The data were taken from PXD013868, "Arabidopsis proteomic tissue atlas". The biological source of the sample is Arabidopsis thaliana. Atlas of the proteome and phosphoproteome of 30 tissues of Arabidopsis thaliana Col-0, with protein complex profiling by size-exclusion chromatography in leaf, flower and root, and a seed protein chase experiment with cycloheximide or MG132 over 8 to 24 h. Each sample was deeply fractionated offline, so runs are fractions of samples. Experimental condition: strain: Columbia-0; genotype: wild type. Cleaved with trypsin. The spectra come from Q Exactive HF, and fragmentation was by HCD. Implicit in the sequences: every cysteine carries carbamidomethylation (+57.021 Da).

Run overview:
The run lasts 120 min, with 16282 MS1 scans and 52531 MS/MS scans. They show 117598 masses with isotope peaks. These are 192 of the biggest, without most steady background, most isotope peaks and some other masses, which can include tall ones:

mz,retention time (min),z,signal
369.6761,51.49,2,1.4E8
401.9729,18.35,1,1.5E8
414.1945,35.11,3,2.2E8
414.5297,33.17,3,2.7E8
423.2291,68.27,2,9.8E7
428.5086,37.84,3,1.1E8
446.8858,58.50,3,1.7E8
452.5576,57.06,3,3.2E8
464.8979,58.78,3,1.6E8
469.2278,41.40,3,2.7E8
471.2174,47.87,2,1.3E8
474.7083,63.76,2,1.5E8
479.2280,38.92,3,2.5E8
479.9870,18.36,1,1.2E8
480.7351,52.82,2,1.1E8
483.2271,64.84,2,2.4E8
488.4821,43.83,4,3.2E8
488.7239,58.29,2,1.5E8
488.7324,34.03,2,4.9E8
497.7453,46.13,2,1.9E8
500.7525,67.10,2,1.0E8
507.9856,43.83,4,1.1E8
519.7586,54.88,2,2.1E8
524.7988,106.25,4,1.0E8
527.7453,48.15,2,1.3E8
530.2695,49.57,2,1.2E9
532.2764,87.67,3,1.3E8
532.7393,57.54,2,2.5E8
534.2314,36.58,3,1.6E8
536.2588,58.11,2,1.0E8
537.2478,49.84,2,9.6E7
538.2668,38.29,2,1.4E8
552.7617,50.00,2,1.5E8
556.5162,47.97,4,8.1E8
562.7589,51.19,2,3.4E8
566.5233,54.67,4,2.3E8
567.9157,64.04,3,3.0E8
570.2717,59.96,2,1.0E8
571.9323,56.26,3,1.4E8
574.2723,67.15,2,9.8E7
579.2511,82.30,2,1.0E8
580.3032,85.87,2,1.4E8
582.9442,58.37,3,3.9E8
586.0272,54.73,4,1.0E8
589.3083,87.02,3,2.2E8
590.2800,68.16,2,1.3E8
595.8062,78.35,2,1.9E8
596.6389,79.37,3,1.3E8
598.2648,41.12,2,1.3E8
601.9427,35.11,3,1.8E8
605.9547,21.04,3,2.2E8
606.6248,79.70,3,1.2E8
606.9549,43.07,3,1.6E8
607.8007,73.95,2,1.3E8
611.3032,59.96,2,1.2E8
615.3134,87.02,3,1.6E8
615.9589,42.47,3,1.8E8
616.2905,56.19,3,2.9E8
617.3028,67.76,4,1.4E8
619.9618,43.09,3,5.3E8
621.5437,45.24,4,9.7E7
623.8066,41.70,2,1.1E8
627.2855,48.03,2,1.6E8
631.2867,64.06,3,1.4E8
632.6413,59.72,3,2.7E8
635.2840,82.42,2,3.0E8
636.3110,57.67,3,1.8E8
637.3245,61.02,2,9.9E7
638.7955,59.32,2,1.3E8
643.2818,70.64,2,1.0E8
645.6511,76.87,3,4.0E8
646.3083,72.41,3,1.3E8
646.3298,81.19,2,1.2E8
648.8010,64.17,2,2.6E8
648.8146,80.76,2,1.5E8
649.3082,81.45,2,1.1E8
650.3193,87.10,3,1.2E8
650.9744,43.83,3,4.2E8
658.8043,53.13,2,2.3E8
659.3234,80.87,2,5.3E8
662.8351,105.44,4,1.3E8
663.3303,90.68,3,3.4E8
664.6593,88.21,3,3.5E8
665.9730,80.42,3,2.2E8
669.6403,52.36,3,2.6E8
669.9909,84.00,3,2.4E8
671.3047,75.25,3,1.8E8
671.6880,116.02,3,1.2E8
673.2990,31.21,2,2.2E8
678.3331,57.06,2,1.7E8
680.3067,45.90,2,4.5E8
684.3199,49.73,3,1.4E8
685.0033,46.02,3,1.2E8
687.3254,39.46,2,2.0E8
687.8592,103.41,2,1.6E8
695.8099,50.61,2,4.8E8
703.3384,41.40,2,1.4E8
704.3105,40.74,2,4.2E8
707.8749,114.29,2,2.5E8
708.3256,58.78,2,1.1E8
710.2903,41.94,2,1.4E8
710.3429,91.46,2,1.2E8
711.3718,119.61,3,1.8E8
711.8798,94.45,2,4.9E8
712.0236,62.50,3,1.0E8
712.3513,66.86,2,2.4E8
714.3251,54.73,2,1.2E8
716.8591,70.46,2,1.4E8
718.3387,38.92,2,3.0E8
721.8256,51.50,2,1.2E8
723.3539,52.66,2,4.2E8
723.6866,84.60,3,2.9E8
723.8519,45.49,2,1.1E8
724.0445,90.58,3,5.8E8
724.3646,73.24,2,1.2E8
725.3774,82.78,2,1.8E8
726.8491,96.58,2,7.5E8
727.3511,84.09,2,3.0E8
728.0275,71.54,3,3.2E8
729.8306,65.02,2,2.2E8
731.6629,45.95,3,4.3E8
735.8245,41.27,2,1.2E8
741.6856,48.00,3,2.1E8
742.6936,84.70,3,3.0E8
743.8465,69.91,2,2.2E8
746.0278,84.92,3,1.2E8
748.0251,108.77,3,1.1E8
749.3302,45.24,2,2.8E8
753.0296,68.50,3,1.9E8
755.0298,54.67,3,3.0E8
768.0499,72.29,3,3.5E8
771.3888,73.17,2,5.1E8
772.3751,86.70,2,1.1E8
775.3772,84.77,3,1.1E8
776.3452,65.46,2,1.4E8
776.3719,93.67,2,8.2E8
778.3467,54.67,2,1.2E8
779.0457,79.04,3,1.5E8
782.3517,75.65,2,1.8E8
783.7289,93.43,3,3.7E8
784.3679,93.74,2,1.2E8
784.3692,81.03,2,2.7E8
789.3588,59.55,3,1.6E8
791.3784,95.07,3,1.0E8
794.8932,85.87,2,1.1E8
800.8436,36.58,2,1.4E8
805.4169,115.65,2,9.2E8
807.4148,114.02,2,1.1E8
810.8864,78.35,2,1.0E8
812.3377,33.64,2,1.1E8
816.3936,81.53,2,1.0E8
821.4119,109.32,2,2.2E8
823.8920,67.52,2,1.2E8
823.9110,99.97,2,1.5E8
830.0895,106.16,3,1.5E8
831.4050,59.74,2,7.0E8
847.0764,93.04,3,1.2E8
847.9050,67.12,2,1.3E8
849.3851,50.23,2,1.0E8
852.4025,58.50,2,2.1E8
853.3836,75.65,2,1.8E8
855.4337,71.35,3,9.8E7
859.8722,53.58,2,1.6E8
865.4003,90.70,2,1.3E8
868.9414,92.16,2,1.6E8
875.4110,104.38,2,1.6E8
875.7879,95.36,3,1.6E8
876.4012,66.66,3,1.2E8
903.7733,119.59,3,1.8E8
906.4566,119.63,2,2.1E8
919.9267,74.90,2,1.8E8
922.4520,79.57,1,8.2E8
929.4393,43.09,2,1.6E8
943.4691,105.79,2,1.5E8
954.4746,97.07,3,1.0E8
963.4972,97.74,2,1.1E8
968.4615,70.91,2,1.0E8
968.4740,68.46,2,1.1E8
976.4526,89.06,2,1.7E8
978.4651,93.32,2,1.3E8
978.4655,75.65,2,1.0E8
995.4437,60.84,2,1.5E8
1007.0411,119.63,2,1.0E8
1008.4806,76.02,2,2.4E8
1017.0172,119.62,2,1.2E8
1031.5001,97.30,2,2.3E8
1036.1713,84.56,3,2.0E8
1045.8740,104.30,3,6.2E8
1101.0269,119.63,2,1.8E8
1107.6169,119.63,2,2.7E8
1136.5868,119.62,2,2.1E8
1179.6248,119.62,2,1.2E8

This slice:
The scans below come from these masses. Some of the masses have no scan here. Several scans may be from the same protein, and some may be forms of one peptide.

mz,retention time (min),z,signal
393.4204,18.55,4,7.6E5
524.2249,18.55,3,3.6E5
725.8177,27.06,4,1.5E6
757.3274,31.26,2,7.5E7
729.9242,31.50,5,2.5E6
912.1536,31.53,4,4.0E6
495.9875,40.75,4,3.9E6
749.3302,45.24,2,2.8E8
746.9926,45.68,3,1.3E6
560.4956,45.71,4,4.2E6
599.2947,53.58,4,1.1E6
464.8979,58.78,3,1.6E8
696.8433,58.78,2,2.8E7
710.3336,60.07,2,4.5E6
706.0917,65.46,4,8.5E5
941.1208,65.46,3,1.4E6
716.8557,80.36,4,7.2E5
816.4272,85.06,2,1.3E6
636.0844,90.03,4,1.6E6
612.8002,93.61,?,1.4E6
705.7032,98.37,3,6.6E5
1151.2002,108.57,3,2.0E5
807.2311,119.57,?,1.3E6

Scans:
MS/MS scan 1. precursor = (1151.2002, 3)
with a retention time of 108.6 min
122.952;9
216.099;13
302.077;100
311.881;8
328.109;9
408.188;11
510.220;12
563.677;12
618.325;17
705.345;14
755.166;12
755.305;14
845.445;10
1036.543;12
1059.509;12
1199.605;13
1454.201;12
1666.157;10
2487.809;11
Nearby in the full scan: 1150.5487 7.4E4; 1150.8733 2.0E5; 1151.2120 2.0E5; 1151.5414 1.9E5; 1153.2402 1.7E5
Peak identities: {"y3": 408.188, "y5": 618.325, "y9": 1036.543, "y10": 1199.605, "b2": 216.099, "b3-NH3": 328.109}
Leading candidate: QSETVSSAEEDALKWNTDCVYFLASPLTCK as its M+2 isotope, 50% / QSETVSSAEEDALKWN(deam)TDCVYFLASPLTCK as its M+1 isotope, 10%
The 1 Da shift has two readings: isotope or deamidation.
From: Zinc finger CCCH domain-containing protein 17 (At2g02160, Q9ZUM0), if the peptide is right

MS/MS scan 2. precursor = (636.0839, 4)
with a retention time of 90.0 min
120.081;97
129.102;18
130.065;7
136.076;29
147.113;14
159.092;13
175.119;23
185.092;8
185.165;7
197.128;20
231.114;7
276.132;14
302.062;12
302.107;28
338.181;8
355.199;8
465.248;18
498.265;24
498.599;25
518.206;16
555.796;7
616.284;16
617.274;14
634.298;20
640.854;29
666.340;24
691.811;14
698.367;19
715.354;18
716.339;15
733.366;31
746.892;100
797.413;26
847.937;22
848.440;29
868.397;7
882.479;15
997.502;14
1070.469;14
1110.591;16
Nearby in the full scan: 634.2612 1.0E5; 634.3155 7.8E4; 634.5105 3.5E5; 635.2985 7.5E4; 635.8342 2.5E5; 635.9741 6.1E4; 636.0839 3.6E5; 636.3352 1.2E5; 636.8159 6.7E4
Peak identities: {"y1": 175.119, "y7": 882.479, "y8": 997.502, "y9": 1110.591, "y9++": 555.796, "y11++": 640.854, "y12++": 698.367, "y13++": 746.892, "y13+++": 498.265, "y14++": 797.413, "y15++": 847.937, "b5": 634.298, "b6": 733.366, "b4-NH3": 518.206, "b5-H2O": 616.284, "b5-NH3": 617.274, "b6-H2O": 715.354, "b6-NH3": 716.339, "Imm-Y": 136.076, "Imm-W": 159.092, "y13+++ isotope": 498.599, "y15++ isotope": 848.440}
Leading candidate: QWGYVVITTPDGILDHEEAIKR as its M+1 isotope, 99%
From: Small ribosomal subunit protein uS8my (RPS15AE, Q9M0E0)

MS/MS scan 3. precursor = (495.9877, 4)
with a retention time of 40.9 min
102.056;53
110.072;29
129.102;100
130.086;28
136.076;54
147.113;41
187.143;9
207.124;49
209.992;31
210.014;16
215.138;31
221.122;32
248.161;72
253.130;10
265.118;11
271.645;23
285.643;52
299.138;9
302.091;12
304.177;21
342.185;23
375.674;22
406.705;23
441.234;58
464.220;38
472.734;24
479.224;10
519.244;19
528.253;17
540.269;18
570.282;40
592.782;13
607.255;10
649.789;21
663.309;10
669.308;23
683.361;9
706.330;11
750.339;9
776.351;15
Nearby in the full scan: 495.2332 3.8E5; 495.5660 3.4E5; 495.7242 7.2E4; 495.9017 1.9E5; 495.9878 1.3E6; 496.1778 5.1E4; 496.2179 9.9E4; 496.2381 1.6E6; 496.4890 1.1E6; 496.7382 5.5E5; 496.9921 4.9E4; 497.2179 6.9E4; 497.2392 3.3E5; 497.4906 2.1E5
Peak identities: {"y1": 147.113, "y2": 248.161, "y4": 540.269, "y5": 669.308, "y10++": 649.789, "y11++": 706.330, "b2": 304.177, "b3": 441.234, "b3++": 221.122, "b4": 570.282, "b4++": 285.643, "b5": 683.361, "b5++": 342.185, "b6++": 406.705, "b7++": 464.220, "b8++": 528.253, "b9++": 592.782, "y1-H2O": 129.102, "y1-NH3": 130.086, "b8-H2O++": 519.244, "Imm-E": 102.056, "Imm-H": 110.072, "Imm-Y": 136.076}
Leading candidate: RFHELEDQEKEYETK, 99%
From: FRIGIDA-like protein 3 (FRL3, Q67ZB3)

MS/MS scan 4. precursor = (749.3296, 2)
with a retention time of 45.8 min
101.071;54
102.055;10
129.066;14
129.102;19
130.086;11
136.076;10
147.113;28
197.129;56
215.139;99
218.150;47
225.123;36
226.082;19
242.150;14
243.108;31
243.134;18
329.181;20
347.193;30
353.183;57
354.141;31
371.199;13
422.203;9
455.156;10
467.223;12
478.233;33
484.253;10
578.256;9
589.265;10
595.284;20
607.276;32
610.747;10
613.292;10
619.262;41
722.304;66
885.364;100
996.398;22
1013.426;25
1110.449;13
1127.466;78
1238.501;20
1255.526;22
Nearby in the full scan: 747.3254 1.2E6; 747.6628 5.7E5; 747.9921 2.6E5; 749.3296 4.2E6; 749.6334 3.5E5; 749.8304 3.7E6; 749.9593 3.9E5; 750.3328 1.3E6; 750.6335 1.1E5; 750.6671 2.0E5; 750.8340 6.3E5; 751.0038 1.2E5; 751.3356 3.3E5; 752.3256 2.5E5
Peak identities: {"y1": 147.113, "y2": 218.150, "y3": 347.193, "y4": 478.233, "y5": 607.276, "y6": 722.304, "y7": 885.364, "y8": 1013.426, "y9": 1127.466, "y10": 1255.526, "b2": 243.134, "b5": 613.292, "y1-H2O": 129.102, "y1-NH3": 130.086, "y3-H2O": 329.181, "y5-H2O": 589.265, "y8-NH3": 996.398, "y9-NH3": 1110.449, "y10-NH3": 1238.501, "y10-H2O++": 619.262, "b2-H2O": 225.123, "b3-H2O": 353.183, "b4-H2O": 467.223, "b5-H2O": 595.284, "a1": 102.055, "a2": 215.139, "internal IQ": 242.150, "internal QN": 243.108, "internal IQNQ": 484.253, "Imm-Q": 101.071, "Imm-Y": 136.076}
Leading candidate: EIQNQYDEMEAK, 99%
From: Nucleosome assembly protein 1;2 (NAP1;2, Q9ZUP3)

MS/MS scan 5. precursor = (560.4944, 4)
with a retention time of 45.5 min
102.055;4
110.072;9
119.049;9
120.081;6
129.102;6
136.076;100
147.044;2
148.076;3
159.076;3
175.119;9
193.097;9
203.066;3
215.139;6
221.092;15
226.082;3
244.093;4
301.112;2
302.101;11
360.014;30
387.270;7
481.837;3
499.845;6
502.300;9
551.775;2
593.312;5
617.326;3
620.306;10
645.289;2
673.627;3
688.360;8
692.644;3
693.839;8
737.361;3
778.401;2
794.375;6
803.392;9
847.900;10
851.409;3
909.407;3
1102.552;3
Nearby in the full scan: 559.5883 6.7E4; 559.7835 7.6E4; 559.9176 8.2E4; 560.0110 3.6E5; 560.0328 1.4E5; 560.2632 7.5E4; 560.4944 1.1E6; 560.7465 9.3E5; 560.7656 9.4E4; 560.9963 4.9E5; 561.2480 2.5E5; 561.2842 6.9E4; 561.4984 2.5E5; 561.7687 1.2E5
Peak identities: {"y1": 175.119, "y3": 387.270, "y4": 502.300, "y5": 617.326, "y6": 688.360, "y7": 803.392, "y10": 1102.552, "y10++": 551.775, "y11++": 620.306, "y12++": 693.839, "y13++": 737.361, "y14++": 794.375, "y15++": 851.409, "y18+++": 673.627, "y19+++": 692.644, "b2": 221.092, "a2": 193.097, "internal SD": 203.066, "Imm-H": 110.072, "Imm-F": 120.081, "Imm-Y": 136.076}
Leading candidate: YGSDDNNSFHNGKDADDVLR, 99%
From: Zinc finger CCCH domain-containing protein 17 (At2g02160, Q9ZUM0)

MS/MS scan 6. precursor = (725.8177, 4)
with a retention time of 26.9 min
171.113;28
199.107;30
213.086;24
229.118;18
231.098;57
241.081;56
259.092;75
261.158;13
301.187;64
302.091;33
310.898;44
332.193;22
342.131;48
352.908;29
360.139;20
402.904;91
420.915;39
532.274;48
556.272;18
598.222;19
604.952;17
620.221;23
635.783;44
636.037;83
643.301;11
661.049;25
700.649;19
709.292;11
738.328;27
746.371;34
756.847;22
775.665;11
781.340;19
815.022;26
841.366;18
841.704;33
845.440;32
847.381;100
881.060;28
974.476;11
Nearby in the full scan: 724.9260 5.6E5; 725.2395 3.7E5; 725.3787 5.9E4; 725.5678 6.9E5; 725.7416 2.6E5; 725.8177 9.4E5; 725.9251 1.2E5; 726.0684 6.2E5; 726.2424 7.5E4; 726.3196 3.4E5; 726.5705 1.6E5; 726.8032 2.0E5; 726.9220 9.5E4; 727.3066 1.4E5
Peak identities: {"y3": 301.187, "y7": 746.371, "y8": 845.440, "y9": 974.476, "y10++": 556.272, "y14++": 756.847, "y21+++": 738.328, "y22+++": 781.340, "y23+++": 815.022, "y24+++": 847.381, "y24++++": 635.783, "y25+++": 881.060, "y25++++": 661.049, "b2": 259.092, "b3": 360.139, "b2-H2O": 241.081, "b3-H2O": 342.131, "a2": 231.098, "internal TP-CO": 171.113, "internal TP": 199.107, "internal EV": 229.118, "y24++++ isotope": 636.037}
Leading candidate: EETPTENGDDNGKTNGEHEVTTQDGPK as its M+1 isotope, 75% / EETPTEN(deam)GDDNGKTNGEHEVTTQDGPK, 5% / EETPTENGDDN(deam)GKTNGEHEVTTQDGPK, 5%
The 1 Da shift has two readings: isotope or deamidation.
From: tRNA (guanine(26)-N(2))-dimethyltransferase 1 (At5g15810, Q9LFU5)

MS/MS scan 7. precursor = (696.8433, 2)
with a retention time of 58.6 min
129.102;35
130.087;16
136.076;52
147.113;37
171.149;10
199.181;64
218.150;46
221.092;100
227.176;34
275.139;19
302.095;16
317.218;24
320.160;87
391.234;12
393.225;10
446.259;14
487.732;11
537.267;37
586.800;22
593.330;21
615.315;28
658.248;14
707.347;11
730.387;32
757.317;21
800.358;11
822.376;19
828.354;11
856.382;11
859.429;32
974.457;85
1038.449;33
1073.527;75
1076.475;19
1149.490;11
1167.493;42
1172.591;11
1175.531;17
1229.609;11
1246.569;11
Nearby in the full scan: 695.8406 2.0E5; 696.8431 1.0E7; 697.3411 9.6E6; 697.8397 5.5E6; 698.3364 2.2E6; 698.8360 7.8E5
Peak identities: {"y1": 147.113, "y2": 218.150, "y3": 317.218, "y4": 446.259, "y5": 593.330, "y6": 730.387, "y7": 859.429, "y8": 974.457, "y8++": 487.732, "y9": 1073.527, "y9++": 537.267, "y10": 1172.591, "y10++": 586.800, "y11": 1229.609, "y11++": 615.315, "b2": 221.092, "b3": 320.160, "b7": 800.358, "b9": 1076.475, "b10": 1175.531, "b11": 1246.569, "y1-H2O": 129.102, "y1-NH3": 130.087, "Imm-Y": 136.076}
Leading candidate: YGVVDEHFEVAK, 99%
From: Anaerobic nitrite reductase AHB1 (AHB1, O24520)

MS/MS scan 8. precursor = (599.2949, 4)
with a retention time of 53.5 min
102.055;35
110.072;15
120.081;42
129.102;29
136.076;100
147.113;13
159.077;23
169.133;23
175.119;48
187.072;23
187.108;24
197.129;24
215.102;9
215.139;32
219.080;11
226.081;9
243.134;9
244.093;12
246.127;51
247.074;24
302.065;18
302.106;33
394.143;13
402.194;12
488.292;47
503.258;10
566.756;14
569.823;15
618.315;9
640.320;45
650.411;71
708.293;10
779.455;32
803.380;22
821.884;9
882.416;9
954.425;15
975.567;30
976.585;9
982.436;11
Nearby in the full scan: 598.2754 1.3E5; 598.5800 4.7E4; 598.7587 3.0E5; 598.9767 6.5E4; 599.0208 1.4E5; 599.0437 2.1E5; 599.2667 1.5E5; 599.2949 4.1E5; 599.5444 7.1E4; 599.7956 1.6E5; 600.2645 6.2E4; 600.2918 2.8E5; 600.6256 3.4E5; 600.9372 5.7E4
Peak identities: {"y1": 175.119, "y5": 650.411, "y6": 779.455, "y8": 975.567, "y8++": 488.292, "y9++": 569.823, "a2": 246.127, "internal PV-CO": 169.133, "internal PV": 197.129, "internal IE-CO": 215.139, "internal IE": 243.134, "Imm-E": 102.055, "Imm-H": 110.072, "Imm-Y": 136.076}
Leading candidate: CIEEHSLEEQYPVEPLHKR as its M+1 isotope, 90%
From: FRIGIDA-like protein 3 (FRL3, Q67ZB3)

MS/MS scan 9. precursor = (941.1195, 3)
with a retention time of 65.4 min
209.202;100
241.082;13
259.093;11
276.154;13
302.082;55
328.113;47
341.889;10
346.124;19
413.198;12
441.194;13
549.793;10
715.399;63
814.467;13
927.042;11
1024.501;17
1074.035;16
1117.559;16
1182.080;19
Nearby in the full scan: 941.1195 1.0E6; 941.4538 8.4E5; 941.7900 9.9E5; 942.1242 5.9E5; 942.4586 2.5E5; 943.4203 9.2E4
Peak identities: {"y2": 276.154, "y6": 715.399, "y7": 814.467, "y18++": 1024.501, "y19++": 1074.035, "y20++": 1117.559, "y21++": 1182.080, "b2": 259.093, "b3": 346.124, "b2-H2O": 241.082, "b3-H2O": 328.113, "b4-H2O": 441.194}
Leading candidate: EESIESVTNSTSKEEDEIVPVKDEK, 90%
From: Probable protein phosphatase 2C 18 (At1g79630, Q8RXZ4)

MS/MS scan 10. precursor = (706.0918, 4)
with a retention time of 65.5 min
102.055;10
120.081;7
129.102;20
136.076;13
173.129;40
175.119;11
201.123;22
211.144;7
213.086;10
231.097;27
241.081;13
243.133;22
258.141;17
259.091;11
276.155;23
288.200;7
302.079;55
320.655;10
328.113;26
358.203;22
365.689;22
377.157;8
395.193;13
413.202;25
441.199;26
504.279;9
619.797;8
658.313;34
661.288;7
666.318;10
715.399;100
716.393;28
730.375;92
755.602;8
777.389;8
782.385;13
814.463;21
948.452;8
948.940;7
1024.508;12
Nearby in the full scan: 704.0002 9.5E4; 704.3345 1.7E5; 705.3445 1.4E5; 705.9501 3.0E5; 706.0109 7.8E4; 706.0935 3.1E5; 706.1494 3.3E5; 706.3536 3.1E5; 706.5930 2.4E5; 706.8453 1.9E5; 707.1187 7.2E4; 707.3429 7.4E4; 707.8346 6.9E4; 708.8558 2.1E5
The same neutral mass as scan 9, at another charge and at about the same time. Recurring here: scan 9's b2, y2, y6, y7 and y18++.
Peak identities: {"y2": 276.155, "y6": 715.399, "y6++": 358.203, "y7": 814.463, "y18++": 1024.508, "b2": 259.091, "y1-H2O": 129.102, "b2-H2O": 241.081, "b3-H2O": 328.113, "b4-H2O": 441.199, "a1": 102.055, "a2": 231.097}
Leading candidate: EESIESVTNSTSKEEDEIVPVKDEK, 60%
From: Probable protein phosphatase 2C 18 (At1g79630, Q8RXZ4), if the peptide is right

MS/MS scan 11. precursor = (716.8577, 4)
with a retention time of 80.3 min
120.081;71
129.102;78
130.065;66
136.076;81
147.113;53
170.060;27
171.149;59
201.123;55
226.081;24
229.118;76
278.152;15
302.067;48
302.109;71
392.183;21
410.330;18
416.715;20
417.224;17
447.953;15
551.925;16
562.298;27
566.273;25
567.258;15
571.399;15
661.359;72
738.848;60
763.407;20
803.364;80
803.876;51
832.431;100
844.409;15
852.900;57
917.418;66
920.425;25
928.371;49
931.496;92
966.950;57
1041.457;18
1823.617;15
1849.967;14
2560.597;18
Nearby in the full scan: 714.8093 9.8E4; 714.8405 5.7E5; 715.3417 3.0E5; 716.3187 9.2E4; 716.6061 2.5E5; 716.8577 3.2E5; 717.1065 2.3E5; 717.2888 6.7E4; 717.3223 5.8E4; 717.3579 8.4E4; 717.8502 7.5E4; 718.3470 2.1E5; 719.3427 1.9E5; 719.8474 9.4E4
Peak identities: {"y1": 147.113, "y8": 920.425, "y14++": 738.848, "y15++": 803.364, "y16++": 852.900, "y17++": 917.418, "y18++": 966.950, "b4": 562.298, "b5": 661.359, "b7": 832.431, "b7++": 416.715, "b8": 931.496, "y1-H2O": 129.102, "internal VE-CO": 201.123, "internal VE": 229.118, "Imm-Y": 136.076}
Leading candidate: RYEIVNGVVEVEGAAEEVKSEQGEDK as its M+1 isotope, 90%
From: Nucleosome assembly protein 1;2 (NAP1;2, Q9ZUP3)

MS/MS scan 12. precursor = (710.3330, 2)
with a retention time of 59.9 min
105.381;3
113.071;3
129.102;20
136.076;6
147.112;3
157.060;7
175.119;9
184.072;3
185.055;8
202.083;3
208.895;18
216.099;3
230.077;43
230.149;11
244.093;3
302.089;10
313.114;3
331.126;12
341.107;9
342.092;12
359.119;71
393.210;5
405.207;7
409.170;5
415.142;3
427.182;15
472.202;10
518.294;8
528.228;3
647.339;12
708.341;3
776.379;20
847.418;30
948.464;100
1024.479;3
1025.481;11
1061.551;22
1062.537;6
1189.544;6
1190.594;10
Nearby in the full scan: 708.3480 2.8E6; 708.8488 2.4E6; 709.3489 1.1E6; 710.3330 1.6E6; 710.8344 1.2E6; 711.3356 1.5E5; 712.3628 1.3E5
Peak identities: {"y1": 175.119, "y3": 405.207, "y4": 518.294, "y5": 647.339, "y6": 776.379, "y7": 847.418, "y8": 948.464, "y9": 1061.551, "y10": 1190.594, "b2": 230.077, "b3": 359.119, "b4": 472.202, "b3-H2O": 341.107, "b3-NH3": 342.092, "a2": 202.083, "a3": 331.126}
Leading candidate: NN(deam)EITAEEITER, 60% / N(deam)NEITAEEITER, 40%
These differ only in where the modification sits.
From: Nucleosome assembly protein 1;2 (NAP1;2, Q9ZUP3)

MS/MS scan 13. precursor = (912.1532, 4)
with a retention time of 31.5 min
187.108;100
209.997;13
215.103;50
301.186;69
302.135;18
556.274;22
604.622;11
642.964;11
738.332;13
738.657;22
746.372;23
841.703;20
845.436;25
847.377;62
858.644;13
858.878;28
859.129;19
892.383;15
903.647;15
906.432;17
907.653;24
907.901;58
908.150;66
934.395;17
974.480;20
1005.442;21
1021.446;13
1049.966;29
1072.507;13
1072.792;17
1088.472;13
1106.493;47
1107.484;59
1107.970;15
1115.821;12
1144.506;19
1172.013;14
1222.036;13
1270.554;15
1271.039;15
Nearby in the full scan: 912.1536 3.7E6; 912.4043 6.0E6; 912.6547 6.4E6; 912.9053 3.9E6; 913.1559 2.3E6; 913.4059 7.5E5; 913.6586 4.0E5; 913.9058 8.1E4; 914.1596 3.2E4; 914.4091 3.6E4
Peak identities: {"y3": 301.186, "y7": 746.372, "y8": 845.436, "y9": 974.480, "y10++": 556.274, "y17++": 906.432, "y17+++": 604.622, "y18+++": 642.964, "y19++": 1021.446, "y20++": 1049.966, "y21+++": 738.332, "y23++": 1222.036, "y24++": 1270.554, "y24+++": 847.377, "y32+++": 1144.506, "b2": 215.103, "b3": 302.135, "b9": 1005.442, "b10": 1106.493, "b26+++": 934.395, "b31+++": 1115.821, "b10-H2O": 1088.472, "a2": 187.108, "p-H2O++++": 907.653, "p-NH3++++": 907.901, "p-NH3++++ isotope": 908.150}
Leading candidate: DVSETSKEETPTENGDDNGKTNGEHEVTTQDGPK, 90%
From: tRNA (guanine(26)-N(2))-dimethyltransferase 1 (At5g15810, Q9LFU5)

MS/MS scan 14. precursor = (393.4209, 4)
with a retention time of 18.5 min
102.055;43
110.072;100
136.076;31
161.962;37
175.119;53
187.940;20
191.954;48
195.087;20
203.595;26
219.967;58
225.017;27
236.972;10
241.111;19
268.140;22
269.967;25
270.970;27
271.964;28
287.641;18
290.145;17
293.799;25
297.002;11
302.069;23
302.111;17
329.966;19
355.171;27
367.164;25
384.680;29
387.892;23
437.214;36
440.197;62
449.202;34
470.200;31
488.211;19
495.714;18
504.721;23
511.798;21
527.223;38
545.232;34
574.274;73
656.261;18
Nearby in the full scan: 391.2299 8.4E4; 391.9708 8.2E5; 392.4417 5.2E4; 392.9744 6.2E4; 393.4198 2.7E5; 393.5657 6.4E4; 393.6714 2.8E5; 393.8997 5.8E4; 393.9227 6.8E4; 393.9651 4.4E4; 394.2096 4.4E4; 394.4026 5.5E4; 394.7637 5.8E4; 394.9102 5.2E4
Peak identities: {"y1": 175.119, "y2": 290.145, "y3": 437.214, "y4": 574.274, "y4++": 287.641, "y6++": 384.680, "y7++": 449.202, "b4": 488.211, "b5": 545.232, "y7-H2O++": 440.197, "y8-H2O++": 504.721, "b2-H2O": 268.140, "b3-H2O": 355.171, "b4-H2O": 470.200, "b5-H2O": 527.223, "b6-H2O": 656.261, "a1": 102.055, "internal GH": 195.087, "Imm-H": 110.072}
Leading candidate: ERSN(deam)GEEGHHFDR, 98%
From: Zinc finger CCCH domain-containing protein 17 (At2g02160, Q9ZUM0)

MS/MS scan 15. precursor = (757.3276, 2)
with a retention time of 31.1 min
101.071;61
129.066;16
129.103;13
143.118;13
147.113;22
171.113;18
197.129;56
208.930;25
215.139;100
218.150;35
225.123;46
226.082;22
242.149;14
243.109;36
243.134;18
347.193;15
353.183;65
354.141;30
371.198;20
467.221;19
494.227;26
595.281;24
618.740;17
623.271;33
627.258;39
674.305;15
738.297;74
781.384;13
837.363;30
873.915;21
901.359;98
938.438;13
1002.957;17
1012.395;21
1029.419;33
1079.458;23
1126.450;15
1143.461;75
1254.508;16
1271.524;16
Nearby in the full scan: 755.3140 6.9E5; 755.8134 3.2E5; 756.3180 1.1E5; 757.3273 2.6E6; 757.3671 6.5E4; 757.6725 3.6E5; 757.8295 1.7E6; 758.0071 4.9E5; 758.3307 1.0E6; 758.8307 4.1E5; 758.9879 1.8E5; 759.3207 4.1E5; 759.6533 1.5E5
Relative to scan 4, the neutral mass is about 16.00 Da heavier. Recurring here: that scan's b2, y1, y2 and y3. Moved by the same mass: scan 4's y4 to 494.227, y5 to 623.271, y6 to 738.297, y7 to 901.359, y8 to 1029.419.
Peak identities: {"y1": 147.113, "y2": 218.150, "y3": 347.193, "y4": 494.227, "y5": 623.271, "y6": 738.297, "y7": 901.359, "y8": 1029.419, "y9": 1143.461, "y10": 1271.524, "b2": 243.134, "y1-H2O": 129.103, "y7-CH4SO": 837.363, "y8-NH3": 1012.395, "y9-CH4SO": 1079.458, "y10-H2O++": 627.258, "b2-H2O": 225.123, "b3-H2O": 353.183, "b4-H2O": 467.221, "b5-H2O": 595.281, "a2": 215.139, "internal IQ": 242.149, "internal QN": 243.109, "Imm-Q": 101.071}
Leading candidate: EIQNQYDEM(ox)EAK, 99%
From: Nucleosome assembly protein 1;2 (NAP1;2, Q9ZUP3)

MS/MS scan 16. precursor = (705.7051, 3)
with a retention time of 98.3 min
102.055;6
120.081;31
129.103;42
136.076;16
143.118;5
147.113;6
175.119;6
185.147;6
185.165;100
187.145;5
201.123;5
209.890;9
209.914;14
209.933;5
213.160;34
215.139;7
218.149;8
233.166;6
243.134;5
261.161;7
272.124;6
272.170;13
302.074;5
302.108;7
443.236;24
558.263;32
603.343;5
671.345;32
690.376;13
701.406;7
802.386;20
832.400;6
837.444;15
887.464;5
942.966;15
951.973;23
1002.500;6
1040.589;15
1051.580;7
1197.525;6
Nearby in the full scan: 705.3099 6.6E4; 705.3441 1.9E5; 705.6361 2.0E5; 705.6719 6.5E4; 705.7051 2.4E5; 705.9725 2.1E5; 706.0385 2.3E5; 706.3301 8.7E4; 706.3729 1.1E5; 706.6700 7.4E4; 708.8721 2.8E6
Peak identities: {"y1": 147.113, "y2": 218.149, "y6": 603.343, "y7": 690.376, "y8": 837.444, "y10": 1051.580, "y17++": 951.973, "b2": 213.160, "y1-H2O": 129.103, "y2-NH3": 201.123, "y17-H2O++": 942.966, "a2": 185.165, "internal LT-CO": 187.145, "internal LT": 215.139, "internal LF-CO": 233.166, "internal IE": 243.134, "internal LF": 261.161, "Imm-E": 102.055, "Imm-F": 120.081}
Leading candidate: VIEEN(deam)DHLLTLFSSNAIAK, 90%
From: ATP-dependent DNA helicase 2 subunit KU80 (KU80, Q9FQ09)

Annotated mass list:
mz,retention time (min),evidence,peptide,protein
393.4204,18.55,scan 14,ERSN(deam)GEEGHHFDR,At2g02160
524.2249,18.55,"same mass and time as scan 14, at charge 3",ERSN(deam)GEEGHHFDR,At2g02160
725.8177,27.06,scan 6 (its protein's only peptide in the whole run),EETPTENGDDNGKTNGEHEVTTQDGPK as its M+1 isotope (uncertain),At5g15810 (rests on one peptide)
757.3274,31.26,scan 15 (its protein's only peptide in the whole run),EIQNQYDEM(ox)EAK,NAP1;2 (rests on one peptide)
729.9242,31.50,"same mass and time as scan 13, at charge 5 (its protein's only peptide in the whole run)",DVSETSKEETPTENGDDNGKTNGEHEVTTQDGPK,At5g15810 (rests on one peptide)
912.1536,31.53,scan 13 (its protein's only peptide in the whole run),DVSETSKEETPTENGDDNGKTNGEHEVTTQDGPK,At5g15810 (rests on one peptide)
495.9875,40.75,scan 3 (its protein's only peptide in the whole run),RFHELEDQEKEYETK,FRL3 (rests on one peptide)
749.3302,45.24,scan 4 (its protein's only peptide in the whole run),EIQNQYDEMEAK,NAP1;2 (rests on one peptide)
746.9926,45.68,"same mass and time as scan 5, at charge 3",YGSDDNNSFHNGKDADDVLR,At2g02160
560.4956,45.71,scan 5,YGSDDNNSFHNGKDADDVLR,At2g02160
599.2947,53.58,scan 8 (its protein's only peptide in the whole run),CIEEHSLEEQYPVEPLHKR as its M+1 isotope,FRL3 (rests on one peptide)
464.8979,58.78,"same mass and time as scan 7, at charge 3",YGVVDEHFEVAK,AHB1
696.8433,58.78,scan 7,YGVVDEHFEVAK,AHB1
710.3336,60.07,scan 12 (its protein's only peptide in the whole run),NN(deam)EITAEEITER (site uncertain),NAP1;2 (rests on one peptide)
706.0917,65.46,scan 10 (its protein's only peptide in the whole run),EESIESVTNSTSKEEDEIVPVKDEK (uncertain),"At1g79630, if the peptide is right (rests on one peptide)"
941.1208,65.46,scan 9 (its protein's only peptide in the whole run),EESIESVTNSTSKEEDEIVPVKDEK,At1g79630 (rests on one peptide)
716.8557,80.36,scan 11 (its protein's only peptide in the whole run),RYEIVNGVVEVEGAAEEVKSEQGEDK as its M+1 isotope,NAP1;2 (rests on one peptide)
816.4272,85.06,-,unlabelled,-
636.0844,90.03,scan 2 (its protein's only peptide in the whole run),QWGYVVITTPDGILDHEEAIKR as its M+1 isotope,RPS15AE (rests on one peptide)
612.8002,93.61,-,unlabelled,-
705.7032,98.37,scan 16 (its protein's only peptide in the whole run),VIEEN(deam)DHLLTLFSSNAIAK,KU80 (rests on one peptide)
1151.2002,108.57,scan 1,QSETVSSAEEDALKWNTDCVYFLASPLTCK as its M+2 isotope (only a guess),"At2g02160, if the peptide is right"
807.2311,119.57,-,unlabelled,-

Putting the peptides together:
- Scans 3 and 8: 2 peptides of FRIGIDA-like protein 3 (FRL3, Q67ZB3). These scans cover residues 57-71 and 429-447 of its 558 residues.
- Scans 4, 11, 12 and 15: 3 peptides of Nucleosome assembly protein 1;2 (NAP1;2, Q9ZUP3). These scans cover residues 60-71, 94-119 and 136-147 of its 379 residues.
- Scans 5 and 14: 2 peptides of Zinc finger CCCH domain-containing protein 17 (At2g02160, Q9ZUM0). These scans cover residues 244-263 and 423-435 of its 669 residues. Scan 1 may belong here too.
- Scans 6 and 13: 2 peptides of tRNA (guanine(26)-N(2))-dimethyltransferase 1 (At5g15810, Q9LFU5). These scans cover residues 72-105 of its 593 residues.